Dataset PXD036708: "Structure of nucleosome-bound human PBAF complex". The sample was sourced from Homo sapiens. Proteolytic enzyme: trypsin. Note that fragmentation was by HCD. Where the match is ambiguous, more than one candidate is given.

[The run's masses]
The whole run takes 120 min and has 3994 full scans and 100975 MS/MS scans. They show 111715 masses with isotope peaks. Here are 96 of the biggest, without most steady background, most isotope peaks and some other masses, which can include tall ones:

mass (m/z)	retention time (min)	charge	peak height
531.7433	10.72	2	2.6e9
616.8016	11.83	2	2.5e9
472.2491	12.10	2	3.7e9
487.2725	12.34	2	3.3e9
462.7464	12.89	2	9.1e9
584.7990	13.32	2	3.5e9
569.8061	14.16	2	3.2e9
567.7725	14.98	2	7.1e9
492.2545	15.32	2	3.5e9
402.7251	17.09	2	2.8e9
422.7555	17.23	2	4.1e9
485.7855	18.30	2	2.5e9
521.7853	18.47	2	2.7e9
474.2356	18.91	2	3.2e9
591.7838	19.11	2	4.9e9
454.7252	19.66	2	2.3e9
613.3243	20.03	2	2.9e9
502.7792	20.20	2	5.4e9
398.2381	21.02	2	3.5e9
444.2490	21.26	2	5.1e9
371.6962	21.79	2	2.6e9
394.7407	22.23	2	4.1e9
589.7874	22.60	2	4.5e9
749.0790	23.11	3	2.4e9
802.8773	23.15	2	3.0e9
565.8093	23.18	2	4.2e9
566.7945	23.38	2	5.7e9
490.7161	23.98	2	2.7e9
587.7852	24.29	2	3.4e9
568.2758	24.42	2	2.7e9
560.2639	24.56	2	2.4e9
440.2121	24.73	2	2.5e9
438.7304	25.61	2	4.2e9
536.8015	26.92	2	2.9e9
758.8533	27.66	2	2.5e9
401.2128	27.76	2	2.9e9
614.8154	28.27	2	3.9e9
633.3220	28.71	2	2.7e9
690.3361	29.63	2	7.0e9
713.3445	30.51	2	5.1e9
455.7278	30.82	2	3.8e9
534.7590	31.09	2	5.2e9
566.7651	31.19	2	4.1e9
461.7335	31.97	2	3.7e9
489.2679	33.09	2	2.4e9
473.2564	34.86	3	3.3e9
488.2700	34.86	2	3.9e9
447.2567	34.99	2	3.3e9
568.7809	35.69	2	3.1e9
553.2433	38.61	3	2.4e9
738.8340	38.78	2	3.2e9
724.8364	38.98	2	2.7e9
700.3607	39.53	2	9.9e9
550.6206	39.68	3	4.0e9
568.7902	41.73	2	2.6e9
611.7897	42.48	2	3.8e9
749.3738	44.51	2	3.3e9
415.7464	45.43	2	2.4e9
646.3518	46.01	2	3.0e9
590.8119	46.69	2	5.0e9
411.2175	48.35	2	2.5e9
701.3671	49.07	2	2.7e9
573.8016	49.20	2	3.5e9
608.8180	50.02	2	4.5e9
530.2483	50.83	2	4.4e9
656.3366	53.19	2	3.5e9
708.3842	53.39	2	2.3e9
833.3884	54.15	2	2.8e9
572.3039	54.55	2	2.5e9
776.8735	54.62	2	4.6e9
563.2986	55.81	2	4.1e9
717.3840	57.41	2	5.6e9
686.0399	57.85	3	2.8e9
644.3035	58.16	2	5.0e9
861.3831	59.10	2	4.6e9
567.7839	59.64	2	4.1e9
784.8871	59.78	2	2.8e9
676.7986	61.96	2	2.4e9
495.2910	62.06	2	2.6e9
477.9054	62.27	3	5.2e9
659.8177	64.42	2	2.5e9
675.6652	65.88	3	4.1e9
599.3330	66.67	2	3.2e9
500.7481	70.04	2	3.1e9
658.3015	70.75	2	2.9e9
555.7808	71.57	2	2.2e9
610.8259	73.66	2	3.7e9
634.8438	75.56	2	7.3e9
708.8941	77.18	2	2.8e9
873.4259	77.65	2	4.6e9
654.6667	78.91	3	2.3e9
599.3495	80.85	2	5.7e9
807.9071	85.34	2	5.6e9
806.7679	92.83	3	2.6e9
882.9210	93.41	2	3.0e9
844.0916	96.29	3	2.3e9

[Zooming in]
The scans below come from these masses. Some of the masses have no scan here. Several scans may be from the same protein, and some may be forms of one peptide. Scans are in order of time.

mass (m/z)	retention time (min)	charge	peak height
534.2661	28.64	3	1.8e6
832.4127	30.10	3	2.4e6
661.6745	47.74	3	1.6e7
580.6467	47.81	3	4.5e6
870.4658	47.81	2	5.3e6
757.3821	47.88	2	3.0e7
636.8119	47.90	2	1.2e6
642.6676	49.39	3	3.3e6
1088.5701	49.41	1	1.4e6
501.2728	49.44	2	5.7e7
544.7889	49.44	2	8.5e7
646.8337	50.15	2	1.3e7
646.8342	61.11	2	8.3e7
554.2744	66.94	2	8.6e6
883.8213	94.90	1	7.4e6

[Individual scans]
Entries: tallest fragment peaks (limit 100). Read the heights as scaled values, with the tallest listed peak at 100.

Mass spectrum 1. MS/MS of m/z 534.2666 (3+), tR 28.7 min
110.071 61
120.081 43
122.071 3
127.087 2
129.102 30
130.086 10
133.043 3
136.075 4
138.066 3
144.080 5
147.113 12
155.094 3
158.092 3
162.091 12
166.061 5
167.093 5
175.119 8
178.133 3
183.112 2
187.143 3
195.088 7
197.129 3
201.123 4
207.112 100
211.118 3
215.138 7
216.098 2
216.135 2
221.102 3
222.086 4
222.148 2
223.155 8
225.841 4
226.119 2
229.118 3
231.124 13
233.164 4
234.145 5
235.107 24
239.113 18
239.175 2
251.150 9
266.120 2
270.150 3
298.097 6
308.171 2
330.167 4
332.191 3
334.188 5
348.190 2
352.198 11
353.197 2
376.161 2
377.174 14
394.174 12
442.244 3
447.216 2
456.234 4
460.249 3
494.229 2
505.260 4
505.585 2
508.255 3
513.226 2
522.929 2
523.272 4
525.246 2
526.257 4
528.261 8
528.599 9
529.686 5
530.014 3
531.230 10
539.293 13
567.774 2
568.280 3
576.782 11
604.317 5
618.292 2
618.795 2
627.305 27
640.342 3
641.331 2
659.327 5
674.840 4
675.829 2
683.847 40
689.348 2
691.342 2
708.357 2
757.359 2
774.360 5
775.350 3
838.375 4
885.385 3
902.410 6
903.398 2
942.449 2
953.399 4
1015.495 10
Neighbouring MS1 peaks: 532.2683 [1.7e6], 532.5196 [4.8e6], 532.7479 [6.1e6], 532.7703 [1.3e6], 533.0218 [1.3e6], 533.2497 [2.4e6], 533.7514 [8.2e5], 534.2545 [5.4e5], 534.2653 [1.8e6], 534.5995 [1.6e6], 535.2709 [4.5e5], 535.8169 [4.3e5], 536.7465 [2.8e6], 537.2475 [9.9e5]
Likeliest peptide: SFITHLQDKHC(+57.02)SK - 99%
Protein: AT-rich interactive domain-containing protein 2 (ARID2, Q68CP9)
Matched peaks:
y1 147.113
y2 234.145
y3 394.174
y4 531.230
y4^2 266.120
y5 659.327
y5^2 330.167
y6 774.360
y7 902.410
y8 1015.495
y8^2 508.255
y9^2 576.782
y10^2 627.305
y11^2 683.847
y11^3 456.234
y12^3 505.260
b2 235.107
b3 348.190
b10^2 604.317
y1-H2O 129.102
y1-NH3 130.086
y2-H2O 216.135
y3-H2O 376.161
y4-H2O 513.226
y7-NH3 885.385
y9-H2O^2 567.774
y10-H2O^2 618.292
y10-NH3^2 618.795
y11-H2O^2 674.840
b5-H2O 568.280
a2 207.112
precursor-H2O^3 528.261
precursor-NH3^3 528.599
internal IT-CO 187.143
internal IT-H2O 197.129
internal TH-CO 211.118
internal IT 215.138
internal TH-H2O 221.102
internal HL-CO 223.155
internal TH 239.113
internal HL 251.150
internal HC(+57.02) 298.097
internal ITH-H2O 334.188
internal ITH 352.198
immonium H 110.071
immonium F 120.081
immonium C(cam) 133.043

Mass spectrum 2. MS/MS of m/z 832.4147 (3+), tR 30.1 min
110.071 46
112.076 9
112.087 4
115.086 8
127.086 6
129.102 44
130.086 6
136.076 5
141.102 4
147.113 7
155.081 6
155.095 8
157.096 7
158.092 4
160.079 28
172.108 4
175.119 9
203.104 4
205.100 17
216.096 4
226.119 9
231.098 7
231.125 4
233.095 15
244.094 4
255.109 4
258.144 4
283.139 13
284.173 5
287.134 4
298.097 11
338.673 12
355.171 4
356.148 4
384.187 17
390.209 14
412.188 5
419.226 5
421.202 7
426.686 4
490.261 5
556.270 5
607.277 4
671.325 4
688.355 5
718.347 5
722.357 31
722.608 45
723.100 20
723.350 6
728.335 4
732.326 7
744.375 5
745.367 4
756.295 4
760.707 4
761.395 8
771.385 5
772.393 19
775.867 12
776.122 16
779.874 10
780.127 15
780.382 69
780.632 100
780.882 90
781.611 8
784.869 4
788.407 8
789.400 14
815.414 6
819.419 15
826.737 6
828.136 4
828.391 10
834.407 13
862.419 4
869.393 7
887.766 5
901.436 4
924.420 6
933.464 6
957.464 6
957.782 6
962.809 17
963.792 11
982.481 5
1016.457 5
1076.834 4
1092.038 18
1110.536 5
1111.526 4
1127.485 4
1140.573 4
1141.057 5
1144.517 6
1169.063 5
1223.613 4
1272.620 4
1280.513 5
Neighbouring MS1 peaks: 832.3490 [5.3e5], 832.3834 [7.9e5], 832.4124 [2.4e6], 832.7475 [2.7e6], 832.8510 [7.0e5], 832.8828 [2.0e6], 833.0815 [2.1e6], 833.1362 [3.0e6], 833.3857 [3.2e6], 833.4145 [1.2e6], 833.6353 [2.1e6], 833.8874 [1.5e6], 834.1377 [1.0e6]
Likeliest peptide: HC(+57.02)SK(+57.02)DALLAGLKQDEPGQAGSQK - 60%; or HC(+57.02)SKD(+57.02)ALLAGLKQDEPGQAGSQK - 10%
Too few site-determining ions to place the modification firmly.
Protein: AT-rich interactive domain-containing protein 2 (ARID2, Q68CP9), if the peptide is right
Matched peaks (first sequence):
y1 147.113
y4 419.226
y5 490.261
y8 772.393
y9 901.436
y10 1016.457
y11 1144.517
y12 1272.620
b2 298.097
b6 756.295
b7 869.393
b8 982.481
b10 1110.536
b11 1223.613
b15^2 862.419
y1-H2O 129.102
y1-NH3 130.086
y2-NH3 258.144
y11-NH3 1127.485
b7-NH3^2 426.686
b14-NH3^2 789.400
precursor-NH3^3 826.737
immonium H 110.071

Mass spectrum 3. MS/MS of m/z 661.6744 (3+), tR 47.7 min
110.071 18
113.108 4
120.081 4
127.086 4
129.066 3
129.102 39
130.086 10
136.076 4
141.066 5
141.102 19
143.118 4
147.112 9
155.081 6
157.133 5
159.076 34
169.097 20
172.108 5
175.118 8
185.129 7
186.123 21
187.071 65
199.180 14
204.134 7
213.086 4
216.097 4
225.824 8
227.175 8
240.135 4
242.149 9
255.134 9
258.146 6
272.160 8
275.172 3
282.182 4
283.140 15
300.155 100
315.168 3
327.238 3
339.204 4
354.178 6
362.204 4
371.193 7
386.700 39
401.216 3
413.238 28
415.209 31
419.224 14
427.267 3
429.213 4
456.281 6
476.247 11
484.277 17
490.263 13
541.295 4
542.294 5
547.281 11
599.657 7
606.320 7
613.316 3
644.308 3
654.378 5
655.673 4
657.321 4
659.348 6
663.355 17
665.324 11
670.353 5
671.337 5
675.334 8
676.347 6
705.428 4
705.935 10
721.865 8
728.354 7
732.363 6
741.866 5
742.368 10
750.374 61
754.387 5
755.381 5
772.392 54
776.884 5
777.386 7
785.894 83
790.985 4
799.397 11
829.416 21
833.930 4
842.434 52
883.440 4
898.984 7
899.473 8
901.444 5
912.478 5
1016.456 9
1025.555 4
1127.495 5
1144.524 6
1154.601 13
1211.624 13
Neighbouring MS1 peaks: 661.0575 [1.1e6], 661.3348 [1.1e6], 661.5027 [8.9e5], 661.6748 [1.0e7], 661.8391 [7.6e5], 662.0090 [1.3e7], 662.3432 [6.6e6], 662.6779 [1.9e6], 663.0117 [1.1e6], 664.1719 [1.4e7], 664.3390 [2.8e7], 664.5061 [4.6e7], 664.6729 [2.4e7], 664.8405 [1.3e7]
Likeliest peptide: DALLAGLK(+57.02)QDEPGQAGSQK - 90%
Protein: AT-rich interactive domain-containing protein 2 (ARID2, Q68CP9)
Matched peaks:
y1 147.112
y2 275.172
y3 362.204
y4 419.224
y5 490.263
y7 675.334
y8 772.392
y8^2 386.700
y9 901.444
y10 1016.456
y11 1144.524
y12^2 665.324
y13^2 721.865
y14^2 750.374
y15^2 785.894
y16^2 842.434
y17^2 898.984
y17^3 599.657
b2 187.071
b3 300.155
b4 413.238
b5 484.277
b6 541.295
b7 654.378
b11 1211.624
b11^2 606.320
y1-H2O 129.102
y1-NH3 130.086
y2-NH3 258.146
y4-H2O 401.216
y7-H2O 657.321
y8-H2O 754.387
y9-H2O 883.440
y11-NH3 1127.495
y14-NH3^2 741.866
y15-H2O^2 776.884
y15-NH3^2 777.386
y16-NH3^2 833.930
a2 159.076
a3 272.160
a5 456.281
precursor-H2O^3 655.673
internal PG-CO 127.086
internal AG 129.066
internal PG 155.081
internal AL-CO 157.133
internal AL 185.129
internal LL-CO 199.180
internal SQ 216.097
internal LL 227.175
internal LAG 242.149
internal PGQ 283.140
internal PGQA 354.178
internal LK(+57.02)Q 427.267
internal LK(+57.02)QD 542.294

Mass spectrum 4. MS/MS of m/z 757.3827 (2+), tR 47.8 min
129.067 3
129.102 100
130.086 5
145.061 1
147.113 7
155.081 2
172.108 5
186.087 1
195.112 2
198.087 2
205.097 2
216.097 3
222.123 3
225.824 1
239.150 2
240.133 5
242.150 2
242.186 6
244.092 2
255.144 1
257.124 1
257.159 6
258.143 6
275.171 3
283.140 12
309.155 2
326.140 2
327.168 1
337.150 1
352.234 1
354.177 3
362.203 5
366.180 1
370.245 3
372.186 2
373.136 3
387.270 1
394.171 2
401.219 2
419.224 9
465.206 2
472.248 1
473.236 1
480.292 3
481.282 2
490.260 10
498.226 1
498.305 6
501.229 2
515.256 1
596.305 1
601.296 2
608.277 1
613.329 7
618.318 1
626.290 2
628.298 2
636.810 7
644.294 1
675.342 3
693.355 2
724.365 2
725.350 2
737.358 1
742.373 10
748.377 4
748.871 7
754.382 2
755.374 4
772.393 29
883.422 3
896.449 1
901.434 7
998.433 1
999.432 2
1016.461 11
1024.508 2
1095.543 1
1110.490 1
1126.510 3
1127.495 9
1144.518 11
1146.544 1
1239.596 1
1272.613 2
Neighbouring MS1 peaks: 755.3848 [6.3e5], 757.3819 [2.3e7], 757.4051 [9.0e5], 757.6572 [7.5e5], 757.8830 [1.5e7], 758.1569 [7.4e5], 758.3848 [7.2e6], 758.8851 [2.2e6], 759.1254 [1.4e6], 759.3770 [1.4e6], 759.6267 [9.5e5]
Relative to scan 3, this peptide measures about 469.25 Da lighter. Shared peaks include scan 3's y3, y4, y5, y7, y8, y9, y10 and y11. Moved by the same mass: that scan's b11 to 742.373 (b7 here).
Likeliest peptide: AGLKQDEPGQAGSQK - 99%
Protein: AT-rich interactive domain-containing protein 2 (ARID2, Q68CP9)
Matched peaks:
y1 147.113
y2 275.171
y3 362.203
y4 419.224
y5 490.260
y6 618.318
y7 675.342
y8 772.393
y9 901.434
y10 1016.461
y11 1144.518
y12 1272.613
y12^2 636.810
y13^2 693.355
b2 129.067
b3 242.150
b4 370.245
b5 498.305
b6 613.329
b7 742.373
b9 896.449
b10 1024.508
b11 1095.543
b13 1239.596
y1-H2O 129.102
y1-NH3 130.086
y2-H2O 257.159
y2-NH3 258.143
y4-H2O 401.219
y5-H2O 472.248
y5-NH3 473.236
y6-NH3 601.296
y8-H2O 754.382
y8-NH3 755.374
y9-H2O 883.422
y10-NH3 999.432
y11-H2O 1126.510
y11-NH3 1127.495
y12-NH3^2 628.298
b4-H2O 352.234
b5-H2O 480.292
b5-NH3 481.282
b6-NH3 596.305
b7-H2O 724.365
b7-NH3 725.350
precursor-H2O^2 748.377
precursor-NH3^2 748.871
internal GS 145.061
internal PG 155.081
internal GQ 186.087
internal SQ-H2O 198.087
internal SQ 216.097
internal LK 242.186
internal QD 244.092
internal GQA 257.124
internal PGQ 283.140
internal PGQA 354.177
internal KQD 372.186
internal QDE 373.136
internal KQDE 501.229

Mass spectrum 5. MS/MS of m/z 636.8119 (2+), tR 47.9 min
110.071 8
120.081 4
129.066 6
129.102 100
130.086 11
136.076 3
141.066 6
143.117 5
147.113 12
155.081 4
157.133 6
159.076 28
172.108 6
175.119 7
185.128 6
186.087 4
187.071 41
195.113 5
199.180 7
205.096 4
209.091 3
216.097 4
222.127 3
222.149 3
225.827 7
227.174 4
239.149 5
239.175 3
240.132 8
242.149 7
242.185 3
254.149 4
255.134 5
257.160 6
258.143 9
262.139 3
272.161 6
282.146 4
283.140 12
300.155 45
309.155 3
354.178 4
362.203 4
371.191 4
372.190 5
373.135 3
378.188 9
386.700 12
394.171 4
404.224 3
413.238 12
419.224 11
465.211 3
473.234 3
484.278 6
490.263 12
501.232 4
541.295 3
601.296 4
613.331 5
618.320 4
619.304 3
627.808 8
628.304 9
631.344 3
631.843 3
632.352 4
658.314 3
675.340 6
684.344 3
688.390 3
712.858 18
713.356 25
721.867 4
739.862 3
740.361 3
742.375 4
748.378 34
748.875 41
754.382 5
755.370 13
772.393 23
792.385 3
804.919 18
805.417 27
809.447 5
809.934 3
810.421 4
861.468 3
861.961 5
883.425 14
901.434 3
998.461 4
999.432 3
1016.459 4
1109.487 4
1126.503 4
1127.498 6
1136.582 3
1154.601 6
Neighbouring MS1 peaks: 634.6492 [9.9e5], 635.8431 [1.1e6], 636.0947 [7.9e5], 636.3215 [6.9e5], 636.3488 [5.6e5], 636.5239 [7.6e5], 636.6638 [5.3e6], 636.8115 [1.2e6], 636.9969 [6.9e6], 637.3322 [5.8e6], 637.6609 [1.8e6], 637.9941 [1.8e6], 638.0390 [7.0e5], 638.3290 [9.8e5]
Relative to scan 4, the neutral mass is about 241.14 Da lighter. Recurring here: scan 4's y3, y4, y5, y6, y7, y8, y9 and y10. Moved by the same mass: scan 4's b5 to 257.160 (b2 here), b6 to 372.190 (b3 here), b7 to 501.232 (b4 here), b13 to 998.461 (b10 here).
Likeliest peptide: KQDEPGQAGSQK - 99%
Protein: AT-rich interactive domain-containing protein 2 (ARID2, Q68CP9)
Matched peaks:
y1 147.113
y3 362.203
y4 419.224
y5 490.263
y6 618.320
y7 675.340
y8 772.393
y8^2 386.700
y9 901.434
y10 1016.459
b2 257.160
b3 372.190
b4 501.232
b10 998.461
b11 1126.503
y1-H2O 129.102
y1-NH3 130.086
y2-NH3 258.143
y5-NH3 473.234
y6-NH3 601.296
y7-NH3 658.314
y8-H2O 754.382
y8-NH3 755.370
y8-NH3^2 378.188
y9-H2O 883.425
y10-NH3 999.432
y11-NH3 1127.498
b2-H2O 239.149
b2-NH3 240.132
b3-H2O 354.178
b11-NH3 1109.487
precursor-H2O^2 627.808
precursor-NH3^2 628.304
internal AGS 216.097
internal PGQ 283.140
internal QDE 373.135

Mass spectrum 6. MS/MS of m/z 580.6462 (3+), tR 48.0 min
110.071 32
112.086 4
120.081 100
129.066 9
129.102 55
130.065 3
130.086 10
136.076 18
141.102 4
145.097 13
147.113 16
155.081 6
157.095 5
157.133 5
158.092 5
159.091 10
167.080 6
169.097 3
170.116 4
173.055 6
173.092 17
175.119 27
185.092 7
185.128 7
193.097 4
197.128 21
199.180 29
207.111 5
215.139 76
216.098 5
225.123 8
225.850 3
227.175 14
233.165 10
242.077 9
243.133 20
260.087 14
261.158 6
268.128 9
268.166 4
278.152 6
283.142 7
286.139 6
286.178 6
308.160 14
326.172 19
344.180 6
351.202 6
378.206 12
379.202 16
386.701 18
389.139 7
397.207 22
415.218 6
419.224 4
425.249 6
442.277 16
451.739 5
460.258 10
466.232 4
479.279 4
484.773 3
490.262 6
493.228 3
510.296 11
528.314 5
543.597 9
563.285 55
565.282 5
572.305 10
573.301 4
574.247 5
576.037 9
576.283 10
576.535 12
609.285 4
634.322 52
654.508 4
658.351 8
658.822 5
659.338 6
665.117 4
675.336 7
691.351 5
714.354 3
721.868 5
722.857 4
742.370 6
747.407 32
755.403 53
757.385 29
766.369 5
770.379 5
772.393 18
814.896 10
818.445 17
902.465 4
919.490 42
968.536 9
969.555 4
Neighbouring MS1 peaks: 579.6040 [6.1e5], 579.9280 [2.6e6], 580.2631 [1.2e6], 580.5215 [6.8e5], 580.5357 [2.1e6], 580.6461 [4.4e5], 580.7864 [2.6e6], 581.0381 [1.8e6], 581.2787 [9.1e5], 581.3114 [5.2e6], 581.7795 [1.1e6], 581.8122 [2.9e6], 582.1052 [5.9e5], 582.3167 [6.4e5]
Relative to scan 4, the neutral mass is about 226.17 Da heavier. Shared peaks include scan 4's y1, y4, y5, y7 and y8. Shifted by that mass: scan 4's b7 to 968.536 (b9 here).
Likeliest peptide: LLAGLKQDEPGQAGSQK - 85%
Protein: AT-rich interactive domain-containing protein 2 (ARID2, Q68CP9)
Matched peaks:
y1 147.113
y4 419.224
y5 490.262
y7 675.336
y8 772.393
y8^2 386.701
y14^2 721.868
y15^2 757.385
b2 227.175
b9 968.536
b9^2 484.773
y1-H2O 129.102
y1-NH3 130.086
y3-NH3^2 173.092
a2 199.180

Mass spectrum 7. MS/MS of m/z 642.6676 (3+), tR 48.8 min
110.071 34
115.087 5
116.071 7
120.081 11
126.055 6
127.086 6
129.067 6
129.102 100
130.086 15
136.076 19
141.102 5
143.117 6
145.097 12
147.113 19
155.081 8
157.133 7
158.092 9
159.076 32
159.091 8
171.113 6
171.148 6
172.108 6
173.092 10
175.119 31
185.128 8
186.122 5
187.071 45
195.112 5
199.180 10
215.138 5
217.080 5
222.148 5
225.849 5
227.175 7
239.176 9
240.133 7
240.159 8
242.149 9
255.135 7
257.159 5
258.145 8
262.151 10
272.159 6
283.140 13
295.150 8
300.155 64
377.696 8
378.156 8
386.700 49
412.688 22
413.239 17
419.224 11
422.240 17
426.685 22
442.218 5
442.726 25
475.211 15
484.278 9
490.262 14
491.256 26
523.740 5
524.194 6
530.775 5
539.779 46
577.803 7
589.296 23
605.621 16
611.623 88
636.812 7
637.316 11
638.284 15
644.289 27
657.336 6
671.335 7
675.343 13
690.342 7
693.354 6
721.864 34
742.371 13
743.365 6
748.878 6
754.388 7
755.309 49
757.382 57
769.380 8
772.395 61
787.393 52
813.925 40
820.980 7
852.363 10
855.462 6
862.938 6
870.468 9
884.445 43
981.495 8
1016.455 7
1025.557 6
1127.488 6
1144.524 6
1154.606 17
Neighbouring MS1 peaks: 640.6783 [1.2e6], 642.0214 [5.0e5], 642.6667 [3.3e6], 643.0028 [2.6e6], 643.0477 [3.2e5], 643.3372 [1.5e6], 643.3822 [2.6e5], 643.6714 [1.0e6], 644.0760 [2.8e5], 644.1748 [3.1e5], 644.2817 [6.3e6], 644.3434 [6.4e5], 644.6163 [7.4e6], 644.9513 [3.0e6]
Compared with scan 3, the neutral mass is about 57.02 Da lighter. Recurring here: that scan's y1, y4, y5, y7, y8, y8^2, y10 and y11. Moved by the same mass, divided by the ion's charge: that scan's b11 to 1154.606, b11^2 to 577.803, y12^2 to 636.812, y13^2 to 693.354, y14^2 to 721.864.
Likeliest peptide: DALLAGLKQDEPGQAGSQK - 99%
Protein: AT-rich interactive domain-containing protein 2 (ARID2, Q68CP9)
Matched peaks:
y1 147.113
y4 419.224
y5 490.262
y7 675.343
y8 772.395
y8^2 386.700
y10 1016.455
y11 1144.524
y12^2 636.812
y13^2 693.354
y14^2 721.864
y15^2 757.382
y16^2 813.925
y17^2 870.468
b2 187.071
b3 300.155
b4 413.239
b5 484.278
b10 1025.557
b11 1154.606
b11^2 577.803
b15^2 754.388
y1-H2O 129.102
y1-NH3 130.086
y2-H2O 257.159
y2-NH3 258.145
y3-NH3^2 173.092
y7-H2O 657.336
y8-H2O^2 377.696
y9-H2O^2 442.218
y11-NH3 1127.488
a2 159.076
a3 272.159
internal LAG 242.149
internal PGQ 283.140

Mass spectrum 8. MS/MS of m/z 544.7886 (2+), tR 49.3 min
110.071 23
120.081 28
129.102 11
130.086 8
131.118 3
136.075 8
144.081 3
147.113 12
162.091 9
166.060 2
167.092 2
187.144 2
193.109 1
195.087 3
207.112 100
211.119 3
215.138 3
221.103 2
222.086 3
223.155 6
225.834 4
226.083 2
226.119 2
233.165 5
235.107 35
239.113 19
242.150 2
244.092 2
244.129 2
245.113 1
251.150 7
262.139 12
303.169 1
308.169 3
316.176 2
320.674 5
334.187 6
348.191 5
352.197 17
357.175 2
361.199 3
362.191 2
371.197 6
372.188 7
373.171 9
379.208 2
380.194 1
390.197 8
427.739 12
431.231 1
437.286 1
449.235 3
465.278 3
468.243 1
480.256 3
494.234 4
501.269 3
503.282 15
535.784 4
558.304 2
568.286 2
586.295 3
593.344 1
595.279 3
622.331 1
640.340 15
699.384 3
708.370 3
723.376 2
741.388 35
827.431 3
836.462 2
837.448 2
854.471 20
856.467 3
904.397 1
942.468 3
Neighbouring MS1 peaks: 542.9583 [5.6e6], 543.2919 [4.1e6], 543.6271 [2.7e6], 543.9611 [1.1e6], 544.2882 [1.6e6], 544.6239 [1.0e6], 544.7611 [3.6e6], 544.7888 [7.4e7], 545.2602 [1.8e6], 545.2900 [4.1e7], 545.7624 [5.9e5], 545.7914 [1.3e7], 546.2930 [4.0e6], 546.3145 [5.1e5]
Compared with scan 1, the neutral mass is about 512.22 Da lighter. The peaks in common include that scan's b2, b3 and y1. Moved by the same mass, divided by the ion's charge: that scan's y6 to 262.139 (y2 here), y7 to 390.197 (y3 here), y8 to 503.282 (y4 here), y9^2 to 320.674 (y5^2 here), y10^2 to 371.197 (y6^2 here).
Likeliest peptide: SFITHLQDK - 99%
Protein: AT-rich interactive domain-containing protein 2 (ARID2, Q68CP9)
Matched peaks:
y1 147.113
y2 262.139
y3 390.197
y4 503.282
y5 640.340
y5^2 320.674
y6 741.388
y6^2 371.197
y7 854.471
y7^2 427.739
y8^2 501.269
b2 235.107
b3 348.191
b4 449.235
b5 586.295
b6 699.384
b8 942.468
y1-H2O 129.102
y1-NH3 130.086
y2-H2O 244.129
y2-NH3 245.113
y3-H2O 372.188
y3-NH3 373.171
y5-H2O 622.331
y6-H2O 723.376
y6-H2O^2 362.191
y7-H2O 836.462
y7-NH3 837.448
b4-H2O 431.231
b5-H2O 568.286
a2 207.112
a5 558.304
precursor-H2O^2 535.784
internal IT-CO 187.144
internal TH-CO 211.119
internal IT 215.138
internal TH-H2O 221.103
internal HL-CO 223.155
internal TH 239.113
internal LQ 242.150
internal QD 244.092
internal HL 251.150
internal ITH-H2O 334.187
internal ITH 352.197
internal LQD 357.175
internal HLQ 379.208
internal ITHL 465.278
internal THLQ 480.256
internal HLQD 494.234
immonium H 110.071
immonium F 120.081

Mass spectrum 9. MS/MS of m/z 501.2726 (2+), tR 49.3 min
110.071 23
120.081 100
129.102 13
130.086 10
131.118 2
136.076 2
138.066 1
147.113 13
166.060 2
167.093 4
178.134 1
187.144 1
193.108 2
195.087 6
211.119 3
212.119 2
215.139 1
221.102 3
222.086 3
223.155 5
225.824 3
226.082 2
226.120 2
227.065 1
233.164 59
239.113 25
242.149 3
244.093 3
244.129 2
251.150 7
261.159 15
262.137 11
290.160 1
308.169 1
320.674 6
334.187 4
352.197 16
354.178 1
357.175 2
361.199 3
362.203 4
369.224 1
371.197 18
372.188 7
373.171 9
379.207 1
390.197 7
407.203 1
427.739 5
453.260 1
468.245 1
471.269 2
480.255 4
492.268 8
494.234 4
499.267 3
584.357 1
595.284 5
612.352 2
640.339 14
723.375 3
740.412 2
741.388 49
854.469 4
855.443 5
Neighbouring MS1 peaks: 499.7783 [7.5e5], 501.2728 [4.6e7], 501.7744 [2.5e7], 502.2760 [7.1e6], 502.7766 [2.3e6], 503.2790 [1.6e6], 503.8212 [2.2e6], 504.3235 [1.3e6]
Compared with scan 8, the neutral mass is about 87.03 Da lighter. The two peak together, so the shorter may have broken off the longer in the ion source. The peaks in common include scan 8's y2, y3, y5, y5^2, y6, y6^2, y7 and y7^2. Shifted by that mass: that scan's b3 to 261.159 (b2 here), b4 to 362.203 (b3 here), b5 to 499.267 (b4 here), b6 to 612.352 (b5 here), b8 to 855.443 (b7 here).
Likeliest peptide: FITHLQDK - 99%
Protein: AT-rich interactive domain-containing protein 2 (ARID2, Q68CP9)
Matched peaks:
y1 147.113
y2 262.137
y3 390.197
y5 640.339
y5^2 320.674
y6 741.388
y6^2 371.197
y7 854.469
y7^2 427.739
b2 261.159
b3 362.203
b4 499.267
b5 612.352
b6 740.412
b7 855.443
y1-H2O 129.102
y1-NH3 130.086
y2-H2O 244.129
y3-H2O 372.188
y3-NH3 373.171
b6-NH3 723.375
a2 233.164
a4 471.269
a5 584.357
precursor-H2O^2 492.268
internal IT-CO 187.144
internal TH-CO 211.119
internal IT 215.139
internal TH-H2O 221.102
internal HL-CO 223.155
internal TH 239.113
internal LQ 242.149
internal QD 244.093
internal HL 251.150
internal ITH-H2O 334.187
internal ITH 352.197
internal LQD 357.175
internal HLQ 379.207
internal THLQ 480.255
internal HLQD 494.234
immonium H 110.071
immonium F 120.081

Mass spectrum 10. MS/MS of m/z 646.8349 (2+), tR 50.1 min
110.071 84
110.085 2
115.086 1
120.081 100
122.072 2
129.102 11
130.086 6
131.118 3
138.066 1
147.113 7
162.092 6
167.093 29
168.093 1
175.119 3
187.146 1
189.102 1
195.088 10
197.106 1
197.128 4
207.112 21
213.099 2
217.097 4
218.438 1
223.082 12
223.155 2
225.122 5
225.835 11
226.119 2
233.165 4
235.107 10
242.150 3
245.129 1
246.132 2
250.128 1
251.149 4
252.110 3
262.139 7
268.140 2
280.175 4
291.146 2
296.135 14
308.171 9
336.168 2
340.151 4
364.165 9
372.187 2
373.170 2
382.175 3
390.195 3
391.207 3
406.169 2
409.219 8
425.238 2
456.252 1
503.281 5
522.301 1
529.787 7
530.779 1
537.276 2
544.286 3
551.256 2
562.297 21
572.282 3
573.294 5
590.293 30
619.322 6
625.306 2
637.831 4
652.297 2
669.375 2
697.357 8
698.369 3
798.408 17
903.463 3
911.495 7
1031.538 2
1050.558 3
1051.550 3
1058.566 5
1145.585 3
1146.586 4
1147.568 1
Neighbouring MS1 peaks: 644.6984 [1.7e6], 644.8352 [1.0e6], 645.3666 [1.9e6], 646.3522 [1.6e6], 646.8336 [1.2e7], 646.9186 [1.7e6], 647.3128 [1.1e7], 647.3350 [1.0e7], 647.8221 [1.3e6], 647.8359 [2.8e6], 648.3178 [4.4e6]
Relative to scan 8, this peptide measures about 204.09 Da heavier. Shared peaks include scan 8's y1, y2, y3 and y4. Moved by the same mass, divided by the ion's charge: that scan's b6 to 903.463 (b7 here), y7 to 1058.566 (y8 here), y7^2 to 529.787 (y8^2 here).
Likeliest peptide: FSFITH(+57.02)LQDK - 90%
Protein: AT-rich interactive domain-containing protein 2 (ARID2, Q68CP9)
Matched peaks:
y1 147.113
y2 262.139
y3 390.195
y4 503.281
y5 697.357
y6 798.408
y7 911.495
y7^2 456.252
y8 1058.566
y8^2 529.787
y9 1145.585
y9^2 573.294
b2 235.107
b3 382.175
b7 903.463
b8 1031.538
y1-H2O 129.102
y1-NH3 130.086
y3-H2O 372.187
y3-NH3 373.170
b2-H2O 217.097
b3-H2O 364.165
a2 207.112
precursor-H2O^2 637.831
internal LQ 242.150
internal TH(+57.02)-CO 268.140
internal H(+57.02)L-CO 280.175
internal TH(+57.02) 296.135
internal H(+57.02)L 308.171
internal ITH(+57.02)-H2O 391.207
internal ITH(+57.02) 409.219
internal ITH(+57.02)L 522.301
internal TH(+57.02)LQ 537.276
internal H(+57.02)LQD 551.256
immonium H 110.071
immonium F 120.081
y9+i 1146.586

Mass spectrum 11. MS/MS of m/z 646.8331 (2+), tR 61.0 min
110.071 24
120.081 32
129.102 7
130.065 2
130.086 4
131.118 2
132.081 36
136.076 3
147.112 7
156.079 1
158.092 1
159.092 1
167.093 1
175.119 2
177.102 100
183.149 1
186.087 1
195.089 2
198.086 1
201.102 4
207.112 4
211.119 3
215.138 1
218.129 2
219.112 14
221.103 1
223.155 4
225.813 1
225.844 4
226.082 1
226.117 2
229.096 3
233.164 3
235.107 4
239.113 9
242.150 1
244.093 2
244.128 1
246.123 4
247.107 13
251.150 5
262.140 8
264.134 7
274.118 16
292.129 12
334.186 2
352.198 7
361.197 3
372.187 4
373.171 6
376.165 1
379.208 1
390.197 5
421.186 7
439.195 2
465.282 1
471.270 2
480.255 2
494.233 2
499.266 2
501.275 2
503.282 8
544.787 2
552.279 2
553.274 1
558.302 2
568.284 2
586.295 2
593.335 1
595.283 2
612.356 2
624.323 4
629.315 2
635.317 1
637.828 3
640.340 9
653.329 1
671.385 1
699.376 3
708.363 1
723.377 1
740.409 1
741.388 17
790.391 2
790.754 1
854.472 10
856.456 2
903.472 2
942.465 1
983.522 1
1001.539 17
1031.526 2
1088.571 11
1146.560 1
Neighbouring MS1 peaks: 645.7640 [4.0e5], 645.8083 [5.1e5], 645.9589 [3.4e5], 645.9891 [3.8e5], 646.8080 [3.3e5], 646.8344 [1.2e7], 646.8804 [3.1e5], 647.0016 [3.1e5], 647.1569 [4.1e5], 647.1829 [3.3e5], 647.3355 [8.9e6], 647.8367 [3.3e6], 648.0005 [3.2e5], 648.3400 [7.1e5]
Same precursor as scan 10, but 11 min later. A modification may sit on another residue here, which would move the fragments between the two sites. Recurring here: scan 10's b7, b8, y1, y2, y3 and y4.
Likeliest peptide: (+57.02)-FSFITHLQDK - 75%
Protein: AT-rich interactive domain-containing protein 2 (ARID2, Q68CP9), if the peptide is right
Matched peaks:
y1 147.112
y2 262.140
y3 390.197
y4 503.282
y5 640.340
y6 741.388
y7 854.472
y8 1001.539
y8^2 501.275
y9 1088.571
y9^2 544.787
b2 292.129
b3 439.195
b4 552.279
b5 653.329
b6 790.391
b7 903.472
b8 1031.526
b9 1146.560
y1-H2O 129.102
y1-NH3 130.086
y2-H2O 244.128
y3-H2O 372.187
y3-NH3 373.171
y6-H2O 723.377
y8-H2O 983.522
b2-H2O 274.118
b3-H2O 421.186
b5-H2O 635.317
a1 177.102
a2 264.134
precursor-H2O^2 637.828
internal SF-CO 207.112
internal TH-CO 211.119
internal IT 215.138
internal TH-H2O 221.103
internal HL-CO 223.155
internal SF 235.107
internal TH 239.113
internal LQ 242.150
internal QD 244.093
internal HL 251.150
internal ITH-H2O 334.186
internal ITH 352.198
internal HLQ 379.208
internal ITHL 465.282
internal THLQ 480.255
internal HLQD 494.233
internal FITH 499.266
immonium H 110.071
immonium F 120.081

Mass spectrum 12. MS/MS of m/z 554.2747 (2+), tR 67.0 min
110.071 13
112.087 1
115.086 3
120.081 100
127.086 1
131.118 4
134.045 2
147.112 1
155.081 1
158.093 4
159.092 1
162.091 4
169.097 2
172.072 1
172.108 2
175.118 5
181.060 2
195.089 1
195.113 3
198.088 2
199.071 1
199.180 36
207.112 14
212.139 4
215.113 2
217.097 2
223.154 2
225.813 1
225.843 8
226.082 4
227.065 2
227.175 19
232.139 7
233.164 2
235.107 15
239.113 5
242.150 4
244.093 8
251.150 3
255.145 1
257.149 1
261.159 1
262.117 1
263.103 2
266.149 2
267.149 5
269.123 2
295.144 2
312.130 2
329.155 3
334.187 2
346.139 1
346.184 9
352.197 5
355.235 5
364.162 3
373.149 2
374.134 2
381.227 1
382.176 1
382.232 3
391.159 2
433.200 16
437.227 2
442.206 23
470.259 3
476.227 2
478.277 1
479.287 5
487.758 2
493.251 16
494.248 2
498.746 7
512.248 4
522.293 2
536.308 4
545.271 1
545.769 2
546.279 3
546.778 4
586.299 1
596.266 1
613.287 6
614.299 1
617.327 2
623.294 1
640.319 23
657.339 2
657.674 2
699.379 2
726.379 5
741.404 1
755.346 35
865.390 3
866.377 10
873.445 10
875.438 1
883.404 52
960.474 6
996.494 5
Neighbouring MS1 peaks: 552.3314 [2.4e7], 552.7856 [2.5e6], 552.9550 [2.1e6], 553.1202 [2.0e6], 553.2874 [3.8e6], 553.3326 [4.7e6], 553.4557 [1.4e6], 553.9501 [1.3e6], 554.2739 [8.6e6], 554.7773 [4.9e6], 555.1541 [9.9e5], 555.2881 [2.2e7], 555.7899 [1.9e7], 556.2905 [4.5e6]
Compared with scan 10, the neutral mass is about 185.12 Da lighter. The peaks in common include that scan's b2 and b3. Moved by the same mass, divided by the ion's charge: that scan's y5 to 512.248 (y4 here), y6 to 613.287 (y5 here), y7 to 726.379 (y6 here), y8 to 873.445 (y7 here), y8^2 to 437.227 (y7^2 here).
Likeliest peptide: FSFITHLQD - 85%
Protein: AT-rich interactive domain-containing protein 2 (ARID2, Q68CP9)
Matched peaks:
y1 134.045
y4 512.248
y5 613.287
y6 726.379
y7 873.445
y7^2 437.227
y8 960.474
b2 235.107
b3 382.176
b8^2 487.758
y2-H2O 244.093
y5-NH3 596.266
b2-H2O 217.097
b3-H2O 364.162
a2 207.112
precursor-H2O^2 545.271
precursor-NH3^2 545.769
internal ITH-H2O 334.187
internal ITH 352.197
immonium H 110.071
immonium F 120.081

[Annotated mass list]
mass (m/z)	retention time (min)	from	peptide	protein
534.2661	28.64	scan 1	SFITHLQDKHC(+57.02)SK	ARID2
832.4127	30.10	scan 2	HC(+57.02)SK(+57.02)DALLAGLKQDEPGQAGSQK (uncertain)	ARID2, if the peptide is right
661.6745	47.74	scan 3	DALLAGLK(+57.02)QDEPGQAGSQK	ARID2
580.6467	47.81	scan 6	LLAGLKQDEPGQAGSQK	ARID2
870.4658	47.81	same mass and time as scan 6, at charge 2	LLAGLKQDEPGQAGSQK	ARID2
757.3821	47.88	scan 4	AGLKQDEPGQAGSQK	ARID2
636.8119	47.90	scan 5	KQDEPGQAGSQK	ARID2
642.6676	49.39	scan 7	DALLAGLKQDEPGQAGSQK	ARID2
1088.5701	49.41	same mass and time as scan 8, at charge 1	SFITHLQDK	ARID2
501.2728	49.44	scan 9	FITHLQDK	ARID2
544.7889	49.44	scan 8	SFITHLQDK	ARID2
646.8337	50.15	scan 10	FSFITH(+57.02)LQDK	ARID2
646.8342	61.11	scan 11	(+57.02)-FSFITHLQDK (uncertain)	ARID2, if the peptide is right
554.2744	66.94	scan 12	FSFITHLQD	ARID2
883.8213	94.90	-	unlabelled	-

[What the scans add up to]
- Scans 1, 3, 4, 5, 6, 7, 8, 9, 10 and 12: 9 peptides of AT-rich interactive domain-containing protein 2 (ARID2, Q68CP9). These scans cover residues 1680-1712 of its 1835 residues. Scans 2 and 11 may belong here too.